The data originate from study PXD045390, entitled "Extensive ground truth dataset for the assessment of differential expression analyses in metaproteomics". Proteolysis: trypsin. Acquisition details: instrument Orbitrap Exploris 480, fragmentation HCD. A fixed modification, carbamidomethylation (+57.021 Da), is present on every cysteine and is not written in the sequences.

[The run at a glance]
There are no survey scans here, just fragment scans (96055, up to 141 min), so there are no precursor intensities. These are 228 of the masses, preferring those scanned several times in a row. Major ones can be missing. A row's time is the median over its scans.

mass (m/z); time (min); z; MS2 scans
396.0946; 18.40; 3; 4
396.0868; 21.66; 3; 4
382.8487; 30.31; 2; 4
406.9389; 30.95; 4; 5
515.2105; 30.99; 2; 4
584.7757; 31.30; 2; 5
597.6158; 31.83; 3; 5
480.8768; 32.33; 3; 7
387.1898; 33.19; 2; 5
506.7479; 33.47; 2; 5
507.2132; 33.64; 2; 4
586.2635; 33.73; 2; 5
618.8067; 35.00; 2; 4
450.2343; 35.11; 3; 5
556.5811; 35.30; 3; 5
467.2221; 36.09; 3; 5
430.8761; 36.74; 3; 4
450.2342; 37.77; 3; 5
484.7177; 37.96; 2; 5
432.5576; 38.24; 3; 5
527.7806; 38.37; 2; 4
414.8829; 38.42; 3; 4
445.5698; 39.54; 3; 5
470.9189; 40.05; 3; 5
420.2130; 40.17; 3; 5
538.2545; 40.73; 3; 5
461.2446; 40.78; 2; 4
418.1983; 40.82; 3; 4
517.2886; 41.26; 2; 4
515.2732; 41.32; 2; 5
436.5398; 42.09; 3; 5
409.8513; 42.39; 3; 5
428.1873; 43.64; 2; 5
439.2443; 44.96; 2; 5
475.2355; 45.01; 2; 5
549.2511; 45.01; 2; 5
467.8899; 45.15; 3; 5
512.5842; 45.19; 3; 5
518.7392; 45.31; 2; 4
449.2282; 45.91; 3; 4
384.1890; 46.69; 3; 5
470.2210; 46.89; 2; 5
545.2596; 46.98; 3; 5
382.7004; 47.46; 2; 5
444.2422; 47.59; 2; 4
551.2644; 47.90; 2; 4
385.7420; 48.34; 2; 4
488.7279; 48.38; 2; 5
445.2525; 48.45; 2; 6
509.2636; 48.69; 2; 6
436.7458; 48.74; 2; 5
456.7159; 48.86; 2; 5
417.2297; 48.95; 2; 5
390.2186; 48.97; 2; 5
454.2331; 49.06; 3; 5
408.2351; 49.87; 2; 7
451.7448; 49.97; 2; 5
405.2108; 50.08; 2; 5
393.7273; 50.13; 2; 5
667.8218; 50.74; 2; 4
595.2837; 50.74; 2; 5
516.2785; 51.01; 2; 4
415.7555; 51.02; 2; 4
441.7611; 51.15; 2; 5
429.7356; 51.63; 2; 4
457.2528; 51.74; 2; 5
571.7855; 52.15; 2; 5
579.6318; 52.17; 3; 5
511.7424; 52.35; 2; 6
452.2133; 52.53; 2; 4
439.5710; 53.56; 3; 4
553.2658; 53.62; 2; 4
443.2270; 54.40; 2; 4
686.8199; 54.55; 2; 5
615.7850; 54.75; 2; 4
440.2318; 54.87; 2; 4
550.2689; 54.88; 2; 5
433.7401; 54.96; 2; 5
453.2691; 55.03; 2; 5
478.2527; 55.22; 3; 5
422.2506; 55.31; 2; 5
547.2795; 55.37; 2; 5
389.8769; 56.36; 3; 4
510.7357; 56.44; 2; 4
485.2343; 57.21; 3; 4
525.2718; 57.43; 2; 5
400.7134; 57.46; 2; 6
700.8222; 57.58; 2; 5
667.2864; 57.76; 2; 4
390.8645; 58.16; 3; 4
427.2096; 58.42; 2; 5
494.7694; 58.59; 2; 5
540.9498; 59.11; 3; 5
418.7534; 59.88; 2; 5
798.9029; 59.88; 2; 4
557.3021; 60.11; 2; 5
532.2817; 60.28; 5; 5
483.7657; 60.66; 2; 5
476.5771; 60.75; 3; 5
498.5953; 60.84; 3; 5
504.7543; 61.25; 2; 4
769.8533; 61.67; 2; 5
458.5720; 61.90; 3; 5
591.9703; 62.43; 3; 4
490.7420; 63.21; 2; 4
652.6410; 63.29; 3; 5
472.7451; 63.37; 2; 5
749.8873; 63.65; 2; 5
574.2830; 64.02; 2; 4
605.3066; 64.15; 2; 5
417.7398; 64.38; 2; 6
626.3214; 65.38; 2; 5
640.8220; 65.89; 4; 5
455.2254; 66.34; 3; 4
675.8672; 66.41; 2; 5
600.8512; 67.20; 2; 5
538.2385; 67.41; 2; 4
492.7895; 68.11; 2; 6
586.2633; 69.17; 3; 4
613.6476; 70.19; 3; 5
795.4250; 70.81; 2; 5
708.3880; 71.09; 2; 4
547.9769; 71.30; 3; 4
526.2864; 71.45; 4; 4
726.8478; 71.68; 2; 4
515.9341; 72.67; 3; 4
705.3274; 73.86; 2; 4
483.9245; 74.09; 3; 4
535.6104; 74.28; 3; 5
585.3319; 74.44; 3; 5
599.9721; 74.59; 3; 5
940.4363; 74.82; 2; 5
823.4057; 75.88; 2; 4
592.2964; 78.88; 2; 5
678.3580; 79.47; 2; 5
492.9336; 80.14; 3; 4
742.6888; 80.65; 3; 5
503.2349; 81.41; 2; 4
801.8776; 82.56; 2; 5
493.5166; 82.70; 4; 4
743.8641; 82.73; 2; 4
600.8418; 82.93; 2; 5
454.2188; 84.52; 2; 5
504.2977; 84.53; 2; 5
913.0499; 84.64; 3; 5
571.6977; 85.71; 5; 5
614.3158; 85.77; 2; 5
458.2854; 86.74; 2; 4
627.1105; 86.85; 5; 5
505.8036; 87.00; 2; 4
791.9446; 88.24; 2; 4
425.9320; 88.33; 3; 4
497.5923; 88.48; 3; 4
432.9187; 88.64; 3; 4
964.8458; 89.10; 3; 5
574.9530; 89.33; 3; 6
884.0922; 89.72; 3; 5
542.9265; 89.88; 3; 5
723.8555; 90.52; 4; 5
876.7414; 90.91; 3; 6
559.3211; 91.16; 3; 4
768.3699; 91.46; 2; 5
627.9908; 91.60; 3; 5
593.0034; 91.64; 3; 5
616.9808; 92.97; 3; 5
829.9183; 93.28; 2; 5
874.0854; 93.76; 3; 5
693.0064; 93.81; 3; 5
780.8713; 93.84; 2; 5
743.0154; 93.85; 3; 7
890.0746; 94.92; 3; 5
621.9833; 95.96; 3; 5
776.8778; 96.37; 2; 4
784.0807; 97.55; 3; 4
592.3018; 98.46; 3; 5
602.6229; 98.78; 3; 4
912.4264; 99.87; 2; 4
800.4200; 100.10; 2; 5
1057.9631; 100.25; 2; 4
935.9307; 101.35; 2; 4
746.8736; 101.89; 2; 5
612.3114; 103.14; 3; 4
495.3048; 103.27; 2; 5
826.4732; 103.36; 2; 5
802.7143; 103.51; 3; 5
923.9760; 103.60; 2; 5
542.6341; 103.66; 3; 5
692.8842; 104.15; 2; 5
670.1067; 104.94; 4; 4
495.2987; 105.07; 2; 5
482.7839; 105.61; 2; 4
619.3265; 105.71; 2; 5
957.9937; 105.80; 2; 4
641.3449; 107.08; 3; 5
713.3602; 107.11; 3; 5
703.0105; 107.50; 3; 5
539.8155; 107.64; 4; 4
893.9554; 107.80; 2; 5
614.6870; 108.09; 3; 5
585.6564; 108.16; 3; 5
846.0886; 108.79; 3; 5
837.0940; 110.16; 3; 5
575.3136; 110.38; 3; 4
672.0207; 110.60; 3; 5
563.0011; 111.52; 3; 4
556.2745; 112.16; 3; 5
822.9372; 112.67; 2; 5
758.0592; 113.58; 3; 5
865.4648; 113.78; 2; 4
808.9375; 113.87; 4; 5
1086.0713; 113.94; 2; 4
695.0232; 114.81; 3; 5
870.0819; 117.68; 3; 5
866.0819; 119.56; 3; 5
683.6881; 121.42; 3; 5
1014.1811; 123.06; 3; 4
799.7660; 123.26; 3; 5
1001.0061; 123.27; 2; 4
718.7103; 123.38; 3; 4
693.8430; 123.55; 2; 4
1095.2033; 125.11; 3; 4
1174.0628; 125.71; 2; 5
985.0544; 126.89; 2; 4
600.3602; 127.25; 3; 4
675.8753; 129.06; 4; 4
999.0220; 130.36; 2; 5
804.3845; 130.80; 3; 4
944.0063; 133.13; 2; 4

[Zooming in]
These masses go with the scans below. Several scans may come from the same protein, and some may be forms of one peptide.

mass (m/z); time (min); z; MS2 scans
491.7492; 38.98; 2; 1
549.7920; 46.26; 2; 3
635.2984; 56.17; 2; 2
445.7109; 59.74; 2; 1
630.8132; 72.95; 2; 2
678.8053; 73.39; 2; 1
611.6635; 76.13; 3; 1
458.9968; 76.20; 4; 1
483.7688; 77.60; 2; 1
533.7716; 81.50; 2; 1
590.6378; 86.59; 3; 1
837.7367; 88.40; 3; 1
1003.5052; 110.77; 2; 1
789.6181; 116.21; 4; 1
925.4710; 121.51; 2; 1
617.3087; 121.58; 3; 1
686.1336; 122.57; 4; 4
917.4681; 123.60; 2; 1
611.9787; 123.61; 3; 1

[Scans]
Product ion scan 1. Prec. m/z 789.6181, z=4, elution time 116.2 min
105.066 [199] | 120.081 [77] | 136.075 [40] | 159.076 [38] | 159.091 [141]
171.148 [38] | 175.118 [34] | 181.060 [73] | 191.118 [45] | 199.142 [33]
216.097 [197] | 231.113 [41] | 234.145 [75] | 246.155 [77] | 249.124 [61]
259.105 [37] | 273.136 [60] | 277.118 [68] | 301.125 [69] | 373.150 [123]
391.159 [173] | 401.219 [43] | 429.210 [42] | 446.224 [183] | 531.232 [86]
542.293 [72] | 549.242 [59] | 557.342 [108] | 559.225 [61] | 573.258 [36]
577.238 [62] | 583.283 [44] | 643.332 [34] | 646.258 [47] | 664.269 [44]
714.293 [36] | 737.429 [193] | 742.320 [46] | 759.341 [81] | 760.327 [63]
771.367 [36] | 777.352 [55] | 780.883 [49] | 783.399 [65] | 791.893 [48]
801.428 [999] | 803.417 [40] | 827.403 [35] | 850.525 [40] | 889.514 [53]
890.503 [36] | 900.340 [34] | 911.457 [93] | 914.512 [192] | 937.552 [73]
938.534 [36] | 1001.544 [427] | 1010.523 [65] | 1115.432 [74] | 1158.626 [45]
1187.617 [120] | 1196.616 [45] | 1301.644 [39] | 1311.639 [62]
What each peak is: -
Peptide candidates: unassigned
Part of the spectrum fits: EFNWSLPM[+15.9949]PTIAR, 2+, precursor 789.40. Ions: y1 175.118 | y2 246.155 | b2 277.118 | b3 391.159 | y5 557.342 | b4 577.238 | b5 664.269 | b6 777.352 | y7 801.428 | y8 914.512 | y9 1001.544 | y10 1187.617

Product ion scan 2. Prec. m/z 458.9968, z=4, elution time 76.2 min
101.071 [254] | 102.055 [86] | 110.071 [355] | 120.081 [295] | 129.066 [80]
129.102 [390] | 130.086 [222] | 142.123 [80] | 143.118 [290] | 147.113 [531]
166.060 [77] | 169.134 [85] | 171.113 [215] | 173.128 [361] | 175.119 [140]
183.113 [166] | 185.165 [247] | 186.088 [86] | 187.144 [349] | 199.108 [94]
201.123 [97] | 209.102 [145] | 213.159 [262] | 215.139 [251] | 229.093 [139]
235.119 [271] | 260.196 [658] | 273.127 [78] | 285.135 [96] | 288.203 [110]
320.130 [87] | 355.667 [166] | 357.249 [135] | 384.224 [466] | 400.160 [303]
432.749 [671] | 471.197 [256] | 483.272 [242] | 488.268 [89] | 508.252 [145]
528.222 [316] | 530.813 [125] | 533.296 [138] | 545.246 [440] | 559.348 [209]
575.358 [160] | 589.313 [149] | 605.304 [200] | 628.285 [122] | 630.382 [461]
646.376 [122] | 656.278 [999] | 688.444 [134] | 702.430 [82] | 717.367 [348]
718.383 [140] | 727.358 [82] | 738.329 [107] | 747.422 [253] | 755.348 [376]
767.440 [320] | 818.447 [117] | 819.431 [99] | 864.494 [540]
What each peak is: y1 147.113 | y2 260.196 | y5 559.348 | y6 630.382 | y7 767.440 | y7^2+ 384.224 | y8 864.494 | y8^2+ 432.749 | y9^2+ 483.272 | b3 400.160 | b4 471.197 | b5 528.222 | b6 656.278 | b7 755.348 | y1-18 129.102 | y1-17 130.086 | y10-18^2+ 530.813 | b6-17^2+ 320.130 | b7-17 738.329 | a6 628.285 | internal AG 129.066 | internal GI-28 143.118 | internal GI 171.113 | internal VL-28 185.165 | internal GQ 186.088 | internal LT-28 187.144 | internal TP 199.108 | internal HA 209.102 | internal VL 213.159 | internal LT 215.139 | internal PH 235.119 | internal FH 285.135 | internal PHAGIE 605.304 | immonium Q 101.071 | immonium E 102.055 | immonium H 110.071 | immonium F 120.081
Peptide candidates:
  DFHAGQVLTPHAGIEIK | firm, 99%
From: Metallo-beta-lactamase domain-containing protein (pRL110071, Q1M6W6, Rhizobium johnstonii)

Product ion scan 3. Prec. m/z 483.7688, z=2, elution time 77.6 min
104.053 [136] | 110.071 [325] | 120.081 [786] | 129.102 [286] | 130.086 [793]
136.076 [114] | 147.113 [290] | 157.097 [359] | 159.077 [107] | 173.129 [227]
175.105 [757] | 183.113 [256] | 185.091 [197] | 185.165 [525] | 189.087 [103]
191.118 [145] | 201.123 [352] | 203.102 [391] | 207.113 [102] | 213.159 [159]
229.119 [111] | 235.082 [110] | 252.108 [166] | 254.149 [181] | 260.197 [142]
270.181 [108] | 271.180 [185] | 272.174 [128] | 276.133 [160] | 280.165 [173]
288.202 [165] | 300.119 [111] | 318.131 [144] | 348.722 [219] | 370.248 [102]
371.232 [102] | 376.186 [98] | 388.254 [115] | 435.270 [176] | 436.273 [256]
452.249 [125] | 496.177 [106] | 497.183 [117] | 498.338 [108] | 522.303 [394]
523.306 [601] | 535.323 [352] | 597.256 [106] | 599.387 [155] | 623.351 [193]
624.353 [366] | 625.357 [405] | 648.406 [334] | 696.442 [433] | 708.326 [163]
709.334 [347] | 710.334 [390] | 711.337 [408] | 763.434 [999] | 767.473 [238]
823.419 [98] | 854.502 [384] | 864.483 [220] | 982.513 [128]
What each peak is: y1 147.113 | y2 260.197 | y3 388.254 | y4 535.323 | y5 648.406 | y6 763.434 | y7 864.483 | b2 203.102 | b3 318.131 | y1-18 129.102 | y1-17 130.086 | y3-17 371.232 | b2-18 185.091 | b3-18 300.119 | a2 175.105 | internal DLF 376.186 | immonium F 120.081
Peptide candidates:
  TTDLFQIK isolated at M+1 | firm, 99%
From: Metallo-beta-lactamase domain-containing protein (pRL110071, Q1M6W6, Rhizobium johnstonii)

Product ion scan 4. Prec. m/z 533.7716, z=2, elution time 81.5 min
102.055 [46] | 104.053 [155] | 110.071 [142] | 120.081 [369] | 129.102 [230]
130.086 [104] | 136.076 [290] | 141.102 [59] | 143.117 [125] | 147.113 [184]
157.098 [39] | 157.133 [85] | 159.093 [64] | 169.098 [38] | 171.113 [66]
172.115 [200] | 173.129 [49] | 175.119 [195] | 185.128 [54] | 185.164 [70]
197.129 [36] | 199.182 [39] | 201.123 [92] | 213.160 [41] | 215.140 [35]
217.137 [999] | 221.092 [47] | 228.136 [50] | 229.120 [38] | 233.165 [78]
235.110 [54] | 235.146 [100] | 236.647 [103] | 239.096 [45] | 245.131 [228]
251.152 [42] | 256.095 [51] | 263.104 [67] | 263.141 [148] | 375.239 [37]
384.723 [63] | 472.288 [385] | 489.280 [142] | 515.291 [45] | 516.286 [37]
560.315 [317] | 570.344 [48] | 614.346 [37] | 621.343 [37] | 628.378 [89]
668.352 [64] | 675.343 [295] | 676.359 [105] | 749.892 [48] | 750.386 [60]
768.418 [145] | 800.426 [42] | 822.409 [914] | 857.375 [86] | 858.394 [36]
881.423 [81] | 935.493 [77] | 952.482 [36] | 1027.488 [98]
What each peak is: y1 175.119 | y5 489.280 | y6 560.315 | y7 675.343 | y8 822.409 | y9 935.493 | b2 245.131 | a2 217.137 | internal FD-28 235.110 | internal FD 263.104 | immonium M 104.053 | immonium F 120.081
Peptide candidates:
  MIFDAGSGLR | firm, 99%
From: Metallo-beta-lactamase domain-containing protein (pRL110071, Q1M6W6, Rhizobium johnstonii)
Probably mixed in: VAAEHFSDIGVPSLR, 3+, precursor 533.28. Ions: b2 171.113 | y4 472.288 | y6 628.378 | b8 857.375 | b10 1027.488

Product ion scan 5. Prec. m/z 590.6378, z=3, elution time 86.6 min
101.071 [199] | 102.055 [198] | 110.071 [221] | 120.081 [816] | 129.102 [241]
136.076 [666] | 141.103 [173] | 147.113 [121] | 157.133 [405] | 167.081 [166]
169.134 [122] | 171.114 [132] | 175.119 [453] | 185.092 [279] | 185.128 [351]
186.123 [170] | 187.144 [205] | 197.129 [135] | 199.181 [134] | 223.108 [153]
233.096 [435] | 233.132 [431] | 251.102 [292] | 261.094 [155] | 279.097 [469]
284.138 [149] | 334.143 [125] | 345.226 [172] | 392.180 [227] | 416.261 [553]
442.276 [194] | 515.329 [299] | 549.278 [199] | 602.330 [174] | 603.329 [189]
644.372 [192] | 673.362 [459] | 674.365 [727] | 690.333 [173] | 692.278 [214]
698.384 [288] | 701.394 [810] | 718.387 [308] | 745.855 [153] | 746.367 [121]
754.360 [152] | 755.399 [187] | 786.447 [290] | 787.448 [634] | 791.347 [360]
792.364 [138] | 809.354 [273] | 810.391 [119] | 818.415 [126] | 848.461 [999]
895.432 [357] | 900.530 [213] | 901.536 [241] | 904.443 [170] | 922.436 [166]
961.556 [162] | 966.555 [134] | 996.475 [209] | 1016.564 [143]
What each peak is: y1 175.119 | y3 345.226 | y4 416.261 | y5 515.329 | y6 644.372 | y7 701.394 | y8 848.461 | y9 961.556 | y14^2+ 755.399 | b2 261.094 | b7 809.354 | b8 922.436 | y13-17^2+ 698.384 | b6-18 692.278 | b7-18 791.347 | b8-18 904.443 | a1 102.055 | a2 233.096 | internal PTHNV 549.278 | immonium H 110.071 | immonium F 120.081
Peptide candidates:
  EMPTHNVIFGEVAAVR | firm, 99%
From: 4-hydroxyphenylacetate 3-monooxygenase (A4A59_30555, A0A154ID08, Rhizobium leguminosarum)

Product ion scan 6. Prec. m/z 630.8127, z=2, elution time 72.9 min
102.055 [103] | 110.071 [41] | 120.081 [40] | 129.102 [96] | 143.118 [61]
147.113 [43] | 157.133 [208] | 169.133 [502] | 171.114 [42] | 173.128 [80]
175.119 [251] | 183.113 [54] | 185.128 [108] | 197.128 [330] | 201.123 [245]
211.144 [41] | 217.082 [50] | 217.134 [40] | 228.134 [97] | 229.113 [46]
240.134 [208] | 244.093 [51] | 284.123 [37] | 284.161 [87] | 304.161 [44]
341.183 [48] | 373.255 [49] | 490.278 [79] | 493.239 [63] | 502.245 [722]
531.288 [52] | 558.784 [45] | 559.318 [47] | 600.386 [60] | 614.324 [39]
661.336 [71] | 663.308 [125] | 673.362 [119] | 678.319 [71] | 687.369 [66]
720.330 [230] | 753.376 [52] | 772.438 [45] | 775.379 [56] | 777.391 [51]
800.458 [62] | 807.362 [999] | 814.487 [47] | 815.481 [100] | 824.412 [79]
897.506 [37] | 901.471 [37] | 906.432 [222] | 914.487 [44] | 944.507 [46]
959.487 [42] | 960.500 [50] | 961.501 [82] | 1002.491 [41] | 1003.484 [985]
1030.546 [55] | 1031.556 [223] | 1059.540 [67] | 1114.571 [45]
What each peak is: y1 175.119 | y5 663.308 | y6 720.330 | y7 807.362 | y8 906.432 | y9 1003.484 | y9^2+ 502.245 | y10^2+ 558.784 | b9 824.412 | y9-18^2+ 493.239 | b3-18 240.134 | internal PV-28 169.133 | internal SI-28 173.128 | internal SI-18 183.113 | internal PV 197.128 | internal SI 201.123 | internal IP 211.144 | internal GPE 284.123 | internal PVS 284.161 | internal PVSG 341.183 | immonium E 102.055 | immonium F 120.081
Peptide candidates:
  GSIPVSGPEFDR | firm, 99%
From: Metallo-beta-lactamase domain-containing protein (pRL110071, Q1M6W6, Rhizobium johnstonii)
Probably mixed in: KATTVGEINEAVM[+15.9949]AAANGK, 3+, precursor 630.99. Ions: y1 147.113 | y6 531.288 | y7 678.319 | b7 687.369 | y8 777.391 | b9 914.487 | b11 1114.571

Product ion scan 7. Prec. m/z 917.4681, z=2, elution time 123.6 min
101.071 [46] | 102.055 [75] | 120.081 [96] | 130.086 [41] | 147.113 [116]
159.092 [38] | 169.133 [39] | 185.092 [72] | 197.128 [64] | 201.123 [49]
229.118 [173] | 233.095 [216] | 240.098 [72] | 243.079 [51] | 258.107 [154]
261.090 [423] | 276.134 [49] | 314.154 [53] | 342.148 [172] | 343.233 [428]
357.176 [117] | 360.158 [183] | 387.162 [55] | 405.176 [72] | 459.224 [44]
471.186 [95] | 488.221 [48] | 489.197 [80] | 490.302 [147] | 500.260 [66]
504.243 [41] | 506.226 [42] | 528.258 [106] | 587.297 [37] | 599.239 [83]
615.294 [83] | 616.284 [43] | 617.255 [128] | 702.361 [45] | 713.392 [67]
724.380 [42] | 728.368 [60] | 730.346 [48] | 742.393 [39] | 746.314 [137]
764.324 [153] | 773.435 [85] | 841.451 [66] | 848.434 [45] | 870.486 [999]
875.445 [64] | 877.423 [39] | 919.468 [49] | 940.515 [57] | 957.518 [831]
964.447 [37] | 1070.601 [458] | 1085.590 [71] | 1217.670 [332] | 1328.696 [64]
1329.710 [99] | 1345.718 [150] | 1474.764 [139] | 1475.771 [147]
What each peak is: y1 147.113 | y3 343.233 | y4 490.302 | y6 773.435 | y7 870.486 | y8 957.518 | y9 1070.601 | y10 1217.670 | y11 1345.718 | y12 1474.764 | b2 261.090 | b3 360.158 | b4 489.197 | b5 617.255 | b6 764.324 | b8 964.447 | y1-17 130.086 | y11-17 1328.696 | b2-18 243.079 | b3-18 342.148 | b4-18 471.186 | b6-18 746.314 | a1 102.055 | a2 233.095 | internal PV-28 169.133 | internal SP 185.092 | internal PV 197.128 | internal IS 201.123 | internal VE 229.118 | internal EQ-18 240.098 | internal EQ 258.107 | internal QF 276.134 | internal VEQ 357.176 | internal EQF-18 387.162 | internal EQF 405.176 | internal VEQF 504.243 | internal PPWF 528.258 | internal PPWFPV 724.380 | immonium Q 101.071 | immonium F 120.081 | immonium W 159.092 | y11-17 isotope 1329.710 | y12 isotope 1475.771
Peptide candidates:
  EMVEQFISPPWFPVK | firm, 99%
From: Metallo-beta-lactamase domain-containing protein (pRL110071, Q1M6W6, Rhizobium johnstonii)

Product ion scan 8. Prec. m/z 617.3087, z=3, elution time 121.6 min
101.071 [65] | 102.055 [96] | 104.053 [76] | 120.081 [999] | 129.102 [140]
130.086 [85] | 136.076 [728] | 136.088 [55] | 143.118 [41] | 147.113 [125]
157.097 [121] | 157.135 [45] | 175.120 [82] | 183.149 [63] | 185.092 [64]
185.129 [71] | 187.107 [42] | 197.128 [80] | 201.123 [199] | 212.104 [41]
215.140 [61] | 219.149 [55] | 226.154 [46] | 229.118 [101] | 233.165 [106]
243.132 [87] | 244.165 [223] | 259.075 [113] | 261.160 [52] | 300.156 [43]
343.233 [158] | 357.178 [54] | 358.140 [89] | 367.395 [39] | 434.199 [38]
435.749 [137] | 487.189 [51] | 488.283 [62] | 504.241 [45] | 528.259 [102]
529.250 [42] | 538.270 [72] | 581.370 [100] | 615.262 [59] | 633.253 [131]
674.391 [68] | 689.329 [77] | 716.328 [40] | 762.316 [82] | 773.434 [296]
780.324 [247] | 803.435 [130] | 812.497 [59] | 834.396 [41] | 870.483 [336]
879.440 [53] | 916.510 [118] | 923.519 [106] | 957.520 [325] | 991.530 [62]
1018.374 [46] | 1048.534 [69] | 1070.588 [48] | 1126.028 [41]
Against scan 7, this peptide measures about 15.98 Da heavier. The peaks in common include scan 7's y1, y3, y6, y7, y8 and y9. Moved by the same mass: that scan's b5 to 633.253, b6 to 780.324.
What each peak is: y1 147.113 | y3 343.233 | y6 773.434 | y7 870.483 | y7^2+ 435.749 | y8 957.520 | y9 1070.588 | b5 633.253 | b6 780.324 | y1-18 129.102 | y1-17 130.086 | b2-18 259.075 | b3-18 358.140 | b4-18 487.189 | b6-64 716.328 | b6-18 762.316 | a1 102.055 | internal SP-28 157.097 | internal SP 185.092 | internal PV 197.128 | internal IS 201.123 | internal VE 229.118 | internal FI-28 233.165 | internal FI 261.160 | internal VEQ 357.178 | internal PPWF 528.259 | immonium Q 101.071 | immonium M 104.053 | immonium F 120.081
Peptide candidates:
  EM[+15.9949]VEQFISPPWFPVK | good, 95%
From: Metallo-beta-lactamase domain-containing protein (pRL110071, Q1M6W6, Rhizobium johnstonii)

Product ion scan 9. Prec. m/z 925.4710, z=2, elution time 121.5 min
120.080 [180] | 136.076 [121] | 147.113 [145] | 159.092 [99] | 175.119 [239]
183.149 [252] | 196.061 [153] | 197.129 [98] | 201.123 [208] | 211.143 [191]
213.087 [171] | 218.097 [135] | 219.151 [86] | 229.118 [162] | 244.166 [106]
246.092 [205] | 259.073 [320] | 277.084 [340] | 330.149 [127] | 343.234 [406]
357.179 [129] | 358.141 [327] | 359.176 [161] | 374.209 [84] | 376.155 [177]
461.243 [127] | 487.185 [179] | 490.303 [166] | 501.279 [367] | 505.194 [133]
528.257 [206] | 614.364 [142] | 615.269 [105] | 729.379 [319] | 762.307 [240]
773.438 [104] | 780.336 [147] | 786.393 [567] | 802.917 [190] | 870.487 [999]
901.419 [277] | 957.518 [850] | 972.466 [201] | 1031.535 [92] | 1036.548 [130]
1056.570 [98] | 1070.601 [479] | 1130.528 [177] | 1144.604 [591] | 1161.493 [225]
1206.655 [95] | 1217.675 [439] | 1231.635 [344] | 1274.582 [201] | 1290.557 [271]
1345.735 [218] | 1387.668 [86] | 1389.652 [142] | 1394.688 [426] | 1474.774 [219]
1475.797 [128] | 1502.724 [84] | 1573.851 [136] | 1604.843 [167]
The same neutral mass as scan 8, in a different charge state and at about the same time. Shared peaks include scan 8's b6, y1, y3, y6, y7, y8 and y9.
What each peak is: y1 147.113 | y3 343.234 | y4 490.303 | y6 773.438 | y7 870.487 | y8 957.518 | y9 1070.601 | y10 1217.675 | y11 1345.735 | y12 1474.774 | y13 1573.851 | b2 277.084 | b3 376.155 | b4 505.194 | b6 780.336 | y12-17^2+ 729.379 | b2-64 213.087 | b2-18 259.073 | b3-18 358.141 | b4-18 487.185 | b6-18 762.307 | internal PV 197.129 | internal IS 201.123 | internal VE 229.118 | internal VEQ 357.179 | internal PPWF 528.257 | immonium F 120.080 | immonium W 159.092
Peptide candidates:
  EM[+15.9949]VEQFISPPWFPVK | good, 90%
From: Metallo-beta-lactamase domain-containing protein (pRL110071, Q1M6W6, Rhizobium johnstonii)
Probably mixed in: NMITGAAQMDGAILVCSAADGPMPQTR, 3+, precursor 926.09. Ions: y1 175.119 | b2 246.092 | b3 359.176 | y4 501.279 | y7 786.393 | y8 901.419 | y11 1130.528 | b13 1274.582 | y12 1290.557 | b14 1387.668

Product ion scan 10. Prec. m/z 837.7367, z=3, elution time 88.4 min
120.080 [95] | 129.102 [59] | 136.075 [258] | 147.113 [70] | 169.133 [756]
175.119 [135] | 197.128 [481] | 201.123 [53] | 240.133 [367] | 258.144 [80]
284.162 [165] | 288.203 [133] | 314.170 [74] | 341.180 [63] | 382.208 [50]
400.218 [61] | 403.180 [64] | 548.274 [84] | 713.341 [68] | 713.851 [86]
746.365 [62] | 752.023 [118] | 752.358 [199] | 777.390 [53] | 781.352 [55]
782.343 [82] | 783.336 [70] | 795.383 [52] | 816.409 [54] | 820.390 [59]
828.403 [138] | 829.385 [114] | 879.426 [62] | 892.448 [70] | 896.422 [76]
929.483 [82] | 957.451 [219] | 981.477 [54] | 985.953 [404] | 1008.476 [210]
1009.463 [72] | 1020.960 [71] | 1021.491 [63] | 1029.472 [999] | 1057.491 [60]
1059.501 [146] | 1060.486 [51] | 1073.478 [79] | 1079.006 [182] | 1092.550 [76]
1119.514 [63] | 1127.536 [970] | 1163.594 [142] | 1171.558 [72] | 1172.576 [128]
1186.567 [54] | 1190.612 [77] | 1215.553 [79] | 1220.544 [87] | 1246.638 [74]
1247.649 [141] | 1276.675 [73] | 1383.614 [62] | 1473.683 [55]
What each peak is: y1 175.119 | y2 288.203 | y6 777.390 | y12^2+ 713.341 | y16^2+ 957.451 | y17^2+ 985.953 | y18^2+ 1029.472 | y19^2+ 1079.006 | y20^2+ 1127.536 | y20^3+ 752.023 | b3 258.144 | y3-17 400.218 | y18-17^2+ 1020.960 | b3-18 240.133 | internal PV-28 169.133 | internal PV 197.128 | internal SI 201.123 | internal PVS 284.162 | internal PVSG 341.180 | immonium F 120.080 | immonium Y 136.075 | y20^3+ isotope 752.358
Peptide candidates:
  GSIPVSGPEFDRYGGNTSCIEIR | good, 90%
From: Metallo-beta-lactamase domain-containing protein (pRL110071, Q1M6W6, Rhizobium johnstonii)

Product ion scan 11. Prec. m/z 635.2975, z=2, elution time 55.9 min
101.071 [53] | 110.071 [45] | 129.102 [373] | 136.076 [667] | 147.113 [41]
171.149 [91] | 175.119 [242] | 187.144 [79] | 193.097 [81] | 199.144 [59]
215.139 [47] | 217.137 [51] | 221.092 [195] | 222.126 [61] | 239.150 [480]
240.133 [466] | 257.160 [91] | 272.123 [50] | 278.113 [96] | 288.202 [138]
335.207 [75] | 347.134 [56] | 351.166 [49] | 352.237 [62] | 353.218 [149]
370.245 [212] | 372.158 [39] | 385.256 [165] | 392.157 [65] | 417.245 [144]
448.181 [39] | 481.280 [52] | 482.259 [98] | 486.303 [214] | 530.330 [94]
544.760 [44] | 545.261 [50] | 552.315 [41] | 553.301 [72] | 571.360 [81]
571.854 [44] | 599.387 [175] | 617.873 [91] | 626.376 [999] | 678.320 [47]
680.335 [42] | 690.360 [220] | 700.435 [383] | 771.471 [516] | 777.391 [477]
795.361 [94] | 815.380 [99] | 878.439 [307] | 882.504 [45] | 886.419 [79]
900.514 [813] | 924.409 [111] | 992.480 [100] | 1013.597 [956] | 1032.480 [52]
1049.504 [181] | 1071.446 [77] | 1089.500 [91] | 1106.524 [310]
Against scan 10, the neutral mass is about 1241.61 Da lighter. Shared peaks include that scan's y1, y2 and y6.
What each peak is: y1 175.119 | y2 288.202 | y3 417.245 | y4 530.330 | y5 690.360 | y6 777.391 | y7 878.439 | y8 992.480 | y9 1049.504 | y10 1106.524 | b2 221.092 | b3 278.113 | b4 392.157 | y9-17 1032.480 | y10-17 1089.500 | y10-18^2+ 544.760 | a2 193.097 | immonium Y 136.076 | y10-18^2+ isotope 545.261
Peptide candidates:
  YGGNTSCIEIR | firm, 99%
From: Metallo-beta-lactamase domain-containing protein (pRL110071, Q1M6W6, Rhizobium johnstonii)
Probably mixed in: QKIEATITPIR, 2+, precursor 635.38. Ions: b2 257.160 | b3 370.245 | y3 385.256 | y4 486.303 | y5 599.387 | y6 700.435 | y7 771.471 | y8 900.514 | y9 1013.597

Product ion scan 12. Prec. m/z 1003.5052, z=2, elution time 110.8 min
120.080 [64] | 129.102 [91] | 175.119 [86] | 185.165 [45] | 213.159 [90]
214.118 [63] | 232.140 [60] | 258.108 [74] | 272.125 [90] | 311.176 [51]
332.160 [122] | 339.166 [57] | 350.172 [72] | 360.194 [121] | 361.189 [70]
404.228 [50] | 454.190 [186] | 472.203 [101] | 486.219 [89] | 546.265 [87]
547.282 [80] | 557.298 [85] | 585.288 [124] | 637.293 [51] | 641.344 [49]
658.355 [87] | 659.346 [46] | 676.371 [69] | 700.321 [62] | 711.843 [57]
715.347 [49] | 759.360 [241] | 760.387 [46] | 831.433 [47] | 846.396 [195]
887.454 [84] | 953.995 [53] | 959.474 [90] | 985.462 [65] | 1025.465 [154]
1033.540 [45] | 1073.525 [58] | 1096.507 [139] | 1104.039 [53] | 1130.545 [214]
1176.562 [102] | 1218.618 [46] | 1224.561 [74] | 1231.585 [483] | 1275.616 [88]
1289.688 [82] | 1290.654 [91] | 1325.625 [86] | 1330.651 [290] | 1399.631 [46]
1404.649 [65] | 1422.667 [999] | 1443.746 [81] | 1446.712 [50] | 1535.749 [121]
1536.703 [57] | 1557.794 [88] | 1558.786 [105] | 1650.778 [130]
What each peak is: y1 175.119 | y5 547.282 | y7 759.360 | y8 846.396 | y9 959.474 | y10 1073.525 | y11 1130.545 | y12 1231.585 | y13 1330.651 | y14 1443.746 | y15 1557.794 | b3 350.172 | b6 676.371 | b3-18 332.160 | b5-17 546.265 | b6-18 658.355 | b6-17 659.346 | internal FVN 361.189 | immonium F 120.080 | y15 isotope 1558.786
Peptide candidates:
  TTFVNLVTGNLSPDSGEVR | good, 90%
From: ATP-binding component of ABC transporter (RL3909, Q1MCD2, Rhizobium johnstonii)

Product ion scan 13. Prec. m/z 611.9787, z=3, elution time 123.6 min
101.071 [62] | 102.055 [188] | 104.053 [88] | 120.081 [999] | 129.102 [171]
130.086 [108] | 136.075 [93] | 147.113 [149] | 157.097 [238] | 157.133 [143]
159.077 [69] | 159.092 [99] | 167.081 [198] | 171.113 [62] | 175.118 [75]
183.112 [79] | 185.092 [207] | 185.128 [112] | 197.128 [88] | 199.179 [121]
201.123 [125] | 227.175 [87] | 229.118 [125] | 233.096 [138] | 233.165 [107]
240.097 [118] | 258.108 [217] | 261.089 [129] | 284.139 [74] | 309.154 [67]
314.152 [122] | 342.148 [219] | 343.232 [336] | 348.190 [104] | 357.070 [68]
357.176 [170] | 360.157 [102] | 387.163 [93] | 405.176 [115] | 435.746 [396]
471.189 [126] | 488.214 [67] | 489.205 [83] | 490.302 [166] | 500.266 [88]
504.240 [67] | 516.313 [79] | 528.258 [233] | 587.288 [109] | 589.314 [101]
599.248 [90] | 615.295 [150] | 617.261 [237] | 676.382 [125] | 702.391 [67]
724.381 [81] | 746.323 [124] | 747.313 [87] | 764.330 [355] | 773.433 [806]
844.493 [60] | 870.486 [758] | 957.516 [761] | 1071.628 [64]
Same neutral mass as scan 7, in a different charge state and at about the same time. The peaks in common include scan 7's b5, b6, y1, y3, y4, y6, y7 and y8.
What each peak is: y1 147.113 | y3 343.232 | y4 490.302 | y5 676.382 | y6 773.433 | y7 870.486 | y7^2+ 435.746 | y8 957.516 | b2 261.089 | b3 360.157 | b4 489.205 | b5 617.261 | b6 764.330 | y1-18 129.102 | y1-17 130.086 | b3-18 342.148 | b4-18 471.189 | b5-18 599.248 | b6-18 746.323 | a1 102.055 | a2 233.096 | internal SP-28 157.097 | internal SP-18 167.081 | internal IS-18 183.112 | internal SP 185.092 | internal PV 197.128 | internal IS 201.123 | internal VE 229.118 | internal EQ-18 240.097 | internal EQ 258.108 | internal PW 284.139 | internal FIS 348.190 | internal VEQ 357.176 | internal EQF-18 387.163 | internal EQF 405.176 | internal MVEQ 488.214 | internal VEQF 504.240 | internal PPWF 528.258 | internal PPWFPV 724.381 | immonium Q 101.071 | immonium M 104.053 | immonium F 120.081 | immonium W 159.092
Peptide candidates:
  EMVEQFISPPWFPVK | firm, 99%
From: Metallo-beta-lactamase domain-containing protein (pRL110071, Q1M6W6, Rhizobium johnstonii)

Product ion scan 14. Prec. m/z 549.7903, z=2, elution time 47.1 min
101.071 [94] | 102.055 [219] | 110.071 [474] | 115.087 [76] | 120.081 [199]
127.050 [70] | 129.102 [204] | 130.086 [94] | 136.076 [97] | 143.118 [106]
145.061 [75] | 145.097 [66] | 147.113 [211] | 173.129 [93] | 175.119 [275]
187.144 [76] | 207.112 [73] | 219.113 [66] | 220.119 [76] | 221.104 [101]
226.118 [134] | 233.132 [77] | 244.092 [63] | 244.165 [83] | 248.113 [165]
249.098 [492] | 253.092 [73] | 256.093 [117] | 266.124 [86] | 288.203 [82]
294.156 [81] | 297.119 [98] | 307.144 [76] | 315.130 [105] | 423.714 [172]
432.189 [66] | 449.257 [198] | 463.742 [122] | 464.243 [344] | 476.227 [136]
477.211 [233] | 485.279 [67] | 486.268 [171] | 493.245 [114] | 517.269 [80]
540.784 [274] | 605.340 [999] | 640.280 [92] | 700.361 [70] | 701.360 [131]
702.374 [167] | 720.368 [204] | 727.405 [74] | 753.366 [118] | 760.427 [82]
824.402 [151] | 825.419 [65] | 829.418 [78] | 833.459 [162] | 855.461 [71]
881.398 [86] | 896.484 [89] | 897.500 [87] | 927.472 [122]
What each peak is: y1 175.119 | y5 605.340 | y6 720.368 | y7 833.459 | b2 266.124 | b2-18 248.113 | b2-17 249.098 | b4-18 476.227 | b4-17 477.211 | a1 101.071 | p-18^2+ 540.784 | immonium H 110.071 | immonium Y 136.076
Peptide candidates:
  QHIDPGLYR | fair, 75%
  something unlisted | speculative, 25%
From: 4-hydroxyphenylacetate 3-monooxygenase (A4A59_30555, A0A154ID08, Rhizobium leguminosarum), if the peptide is right
Probably mixed in: GSEALM[+15.9949]SVCK, 2+, precursor 549.25. Ions: b2 145.061 | y1 147.113 | y2 307.144 | y4 493.245 | y5 640.280 | y6 753.366 | y7 824.402

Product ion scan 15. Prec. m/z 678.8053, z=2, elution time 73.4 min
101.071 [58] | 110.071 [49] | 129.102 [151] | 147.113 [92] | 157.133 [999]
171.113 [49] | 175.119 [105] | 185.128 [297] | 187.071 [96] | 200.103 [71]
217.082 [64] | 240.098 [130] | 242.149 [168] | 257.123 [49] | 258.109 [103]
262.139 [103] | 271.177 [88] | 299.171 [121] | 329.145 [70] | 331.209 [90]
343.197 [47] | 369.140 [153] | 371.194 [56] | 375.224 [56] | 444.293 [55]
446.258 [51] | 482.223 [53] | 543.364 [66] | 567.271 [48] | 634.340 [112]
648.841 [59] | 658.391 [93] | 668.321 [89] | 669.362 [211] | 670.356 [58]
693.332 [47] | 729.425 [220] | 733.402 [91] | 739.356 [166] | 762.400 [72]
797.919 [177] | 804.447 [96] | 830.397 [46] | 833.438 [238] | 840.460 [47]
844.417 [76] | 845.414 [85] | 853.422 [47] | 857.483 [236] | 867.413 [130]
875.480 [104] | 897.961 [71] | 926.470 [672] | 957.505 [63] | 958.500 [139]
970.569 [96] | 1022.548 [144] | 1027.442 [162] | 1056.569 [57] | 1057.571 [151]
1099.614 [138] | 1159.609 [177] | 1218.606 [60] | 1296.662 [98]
What each peak is: y1 175.119 | y4 567.271 | y5 668.321 | y6 739.356 | y7 867.413 | y8 1027.442 | b2 217.082 | immonium Q 101.071
Peptide candidates:
  TDICQATMNFR | good, 90%
From: Metallo-beta-lactamase domain-containing protein (pRL110071, Q1M6W6, Rhizobium johnstonii)
Probably mixed in: ALGEAAVQHHFAAVSTALDK, 3+, precursor 679.36. Ions: y1 147.113 | b2 185.128 | b3 242.149 | y2 262.139 | b4 371.194 | y3 375.224 | y4 446.258 | y6 634.340 | y8 804.447 | y9 875.480 | y10 1022.548 | y11 1159.609 | y12 1296.662

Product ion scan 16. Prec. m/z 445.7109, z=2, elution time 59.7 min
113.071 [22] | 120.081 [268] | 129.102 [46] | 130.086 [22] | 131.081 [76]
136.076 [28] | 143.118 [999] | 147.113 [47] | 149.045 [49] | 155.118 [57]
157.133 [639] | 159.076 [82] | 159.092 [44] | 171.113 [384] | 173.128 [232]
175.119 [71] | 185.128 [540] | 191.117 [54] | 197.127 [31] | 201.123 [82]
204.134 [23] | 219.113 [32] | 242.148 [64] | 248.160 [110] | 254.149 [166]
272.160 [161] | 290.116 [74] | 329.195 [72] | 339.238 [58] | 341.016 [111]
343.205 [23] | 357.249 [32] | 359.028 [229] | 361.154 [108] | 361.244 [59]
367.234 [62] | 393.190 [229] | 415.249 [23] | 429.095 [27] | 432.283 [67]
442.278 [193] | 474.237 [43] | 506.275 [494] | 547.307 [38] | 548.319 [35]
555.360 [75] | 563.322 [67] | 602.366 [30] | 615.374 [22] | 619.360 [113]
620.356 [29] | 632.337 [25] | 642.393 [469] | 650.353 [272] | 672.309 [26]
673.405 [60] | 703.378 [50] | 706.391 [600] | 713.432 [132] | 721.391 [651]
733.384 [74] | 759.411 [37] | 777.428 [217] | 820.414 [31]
What each peak is: -
Peptide candidates: unidentified
Part of the spectrum fits: LASIIAM[+15.9949]R, 2+, precursor 445.76. Ions: y1 175.119 | b2 185.128 | b3 272.160 | y3 393.190 | y4 506.275 | y5 619.360 | y6 706.391 | y7 777.428

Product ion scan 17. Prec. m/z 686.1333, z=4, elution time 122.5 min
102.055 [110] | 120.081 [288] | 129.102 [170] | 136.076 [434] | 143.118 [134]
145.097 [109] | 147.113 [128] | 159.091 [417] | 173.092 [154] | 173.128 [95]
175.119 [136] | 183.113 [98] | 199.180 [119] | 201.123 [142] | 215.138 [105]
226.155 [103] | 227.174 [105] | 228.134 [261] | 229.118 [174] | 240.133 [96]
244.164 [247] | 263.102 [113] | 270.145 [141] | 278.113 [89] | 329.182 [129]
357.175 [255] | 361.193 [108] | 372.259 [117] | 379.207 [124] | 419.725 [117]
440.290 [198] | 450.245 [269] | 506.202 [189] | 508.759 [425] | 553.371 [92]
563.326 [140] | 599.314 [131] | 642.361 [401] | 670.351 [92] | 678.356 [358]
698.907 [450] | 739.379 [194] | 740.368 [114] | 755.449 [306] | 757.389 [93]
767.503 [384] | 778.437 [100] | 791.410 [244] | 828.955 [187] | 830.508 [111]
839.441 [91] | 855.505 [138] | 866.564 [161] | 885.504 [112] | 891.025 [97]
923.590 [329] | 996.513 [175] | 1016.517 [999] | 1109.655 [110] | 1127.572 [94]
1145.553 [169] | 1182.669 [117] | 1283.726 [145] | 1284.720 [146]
What each peak is: -
Peptide candidates: no peptide assigned

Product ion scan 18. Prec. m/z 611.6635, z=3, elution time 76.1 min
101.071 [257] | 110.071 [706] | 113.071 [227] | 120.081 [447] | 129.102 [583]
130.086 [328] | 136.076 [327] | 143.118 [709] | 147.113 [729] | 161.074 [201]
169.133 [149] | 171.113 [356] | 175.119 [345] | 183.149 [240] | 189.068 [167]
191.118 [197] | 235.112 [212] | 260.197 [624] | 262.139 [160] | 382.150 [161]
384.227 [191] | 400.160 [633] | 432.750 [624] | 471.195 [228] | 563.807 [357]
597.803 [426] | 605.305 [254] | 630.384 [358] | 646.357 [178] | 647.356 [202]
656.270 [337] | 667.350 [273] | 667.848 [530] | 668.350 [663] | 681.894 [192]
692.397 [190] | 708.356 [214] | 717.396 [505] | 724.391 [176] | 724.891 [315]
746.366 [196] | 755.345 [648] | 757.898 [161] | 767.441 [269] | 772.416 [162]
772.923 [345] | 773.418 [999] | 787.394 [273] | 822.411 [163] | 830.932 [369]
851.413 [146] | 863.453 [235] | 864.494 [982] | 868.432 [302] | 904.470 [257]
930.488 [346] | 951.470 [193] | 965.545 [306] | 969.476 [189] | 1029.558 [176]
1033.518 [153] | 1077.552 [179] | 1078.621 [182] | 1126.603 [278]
Same neutral mass as scan 2, in a different charge state and at about the same time. The peaks in common include that scan's b7, y1, y2, y6, y7, y7^2+, y8 and y8^2+.
What each peak is: y1 147.113 | y2 260.197 | y6 630.384 | y7 767.441 | y7^2+ 384.227 | y8 864.494 | y8^2+ 432.750 | y9 965.545 | y10 1078.621 | y13^2+ 681.894 | y14^2+ 717.396 | b3 400.160 | b4 471.195 | b6 656.270 | b7 755.345 | b8 868.432 | b9 969.476 | b15^2+ 787.394 | y1-18 129.102 | y1-17 130.086 | b3-18 382.150 | b8-17 851.413 | b9-18 951.470 | a2 235.112 | internal GI-28 143.118 | internal GI 171.113 | internal PHAGIE 605.305 | immonium Q 101.071 | immonium H 110.071 | immonium F 120.081
Peptide candidates:
  DFHAGQVLTPHAGIEIK | firm, 99%
From: Metallo-beta-lactamase domain-containing protein (pRL110071, Q1M6W6, Rhizobium johnstonii)

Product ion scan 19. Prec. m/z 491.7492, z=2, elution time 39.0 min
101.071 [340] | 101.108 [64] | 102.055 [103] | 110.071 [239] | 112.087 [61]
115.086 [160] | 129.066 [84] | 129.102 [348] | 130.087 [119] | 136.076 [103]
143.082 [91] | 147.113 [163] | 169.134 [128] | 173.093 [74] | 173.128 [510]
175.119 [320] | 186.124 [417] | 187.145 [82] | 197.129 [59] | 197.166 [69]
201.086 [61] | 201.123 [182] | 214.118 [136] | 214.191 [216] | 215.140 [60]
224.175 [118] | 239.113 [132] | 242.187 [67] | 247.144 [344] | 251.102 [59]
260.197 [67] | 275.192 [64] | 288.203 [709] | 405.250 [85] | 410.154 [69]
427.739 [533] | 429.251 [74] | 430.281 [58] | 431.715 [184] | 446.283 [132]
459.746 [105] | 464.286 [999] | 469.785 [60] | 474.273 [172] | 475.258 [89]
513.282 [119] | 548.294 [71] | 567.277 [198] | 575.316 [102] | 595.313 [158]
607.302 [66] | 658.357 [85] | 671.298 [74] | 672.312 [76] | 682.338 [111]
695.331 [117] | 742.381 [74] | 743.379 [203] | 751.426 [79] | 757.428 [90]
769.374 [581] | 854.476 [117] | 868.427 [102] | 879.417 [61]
What each peak is: y1 175.119 | y4 595.313 | y5 682.338 | y6 769.374 | y7 868.427 | b2 214.118 | a2 186.124 | immonium H 110.071 | immonium R-17 112.087
Peptide candidates:
  NVSSPHWR | firm, 99%
From: Abasic site processing protein (pRL100040, Q1M888, Rhizobium johnstonii)

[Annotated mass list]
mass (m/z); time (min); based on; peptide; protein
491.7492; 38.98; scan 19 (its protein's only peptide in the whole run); NVSSPHWR; Abasic site processing protein (Q1M888) (rests on one peptide)
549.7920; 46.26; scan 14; QHIDPGLYR (uncertain); 4-hydroxyphenylacetate 3-monooxygenase (A0A154ID08), if the peptide is right
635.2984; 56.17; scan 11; YGGNTSCIEIR; Metallo-beta-lactamase domain-containing protein (Q1M6W6)
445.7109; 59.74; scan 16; no label; -
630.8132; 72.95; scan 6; GSIPVSGPEFDR; Metallo-beta-lactamase domain-containing protein (Q1M6W6)
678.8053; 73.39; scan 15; TDICQATMNFR; Metallo-beta-lactamase domain-containing protein (Q1M6W6)
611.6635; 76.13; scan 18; DFHAGQVLTPHAGIEIK; Metallo-beta-lactamase domain-containing protein (Q1M6W6)
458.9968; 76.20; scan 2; DFHAGQVLTPHAGIEIK; Metallo-beta-lactamase domain-containing protein (Q1M6W6)
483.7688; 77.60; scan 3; TTDLFQIK isolated at M+1; Metallo-beta-lactamase domain-containing protein (Q1M6W6)
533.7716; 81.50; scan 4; MIFDAGSGLR; Metallo-beta-lactamase domain-containing protein (Q1M6W6)
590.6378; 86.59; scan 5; EMPTHNVIFGEVAAVR; 4-hydroxyphenylacetate 3-monooxygenase (A0A154ID08)
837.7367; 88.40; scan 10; GSIPVSGPEFDRYGGNTSCIEIR; Metallo-beta-lactamase domain-containing protein (Q1M6W6)
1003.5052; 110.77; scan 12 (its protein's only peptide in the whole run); TTFVNLVTGNLSPDSGEVR; ATP-binding component of ABC transporter (Q1MCD2) (rests on one peptide)
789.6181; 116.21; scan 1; no label; -
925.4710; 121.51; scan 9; EM[+15.9949]VEQFISPPWFPVK; Metallo-beta-lactamase domain-containing protein (Q1M6W6)
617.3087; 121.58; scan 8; EM[+15.9949]VEQFISPPWFPVK; Metallo-beta-lactamase domain-containing protein (Q1M6W6)
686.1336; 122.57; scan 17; no label; -
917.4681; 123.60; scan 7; EMVEQFISPPWFPVK; Metallo-beta-lactamase domain-containing protein (Q1M6W6)
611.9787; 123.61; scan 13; EMVEQFISPPWFPVK; Metallo-beta-lactamase domain-containing protein (Q1M6W6)

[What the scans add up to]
- Scans 2, 3, 4, 6, 7, 8, 9, 10, 11, 13, 15 and 18: 8 peptides of Metallo-beta-lactamase domain-containing protein (pRL110071, Q1M6W6, Rhizobium johnstonii). These scans cover residues 2-9, 15-37, 43-52 and 109-151 of its 276 residues.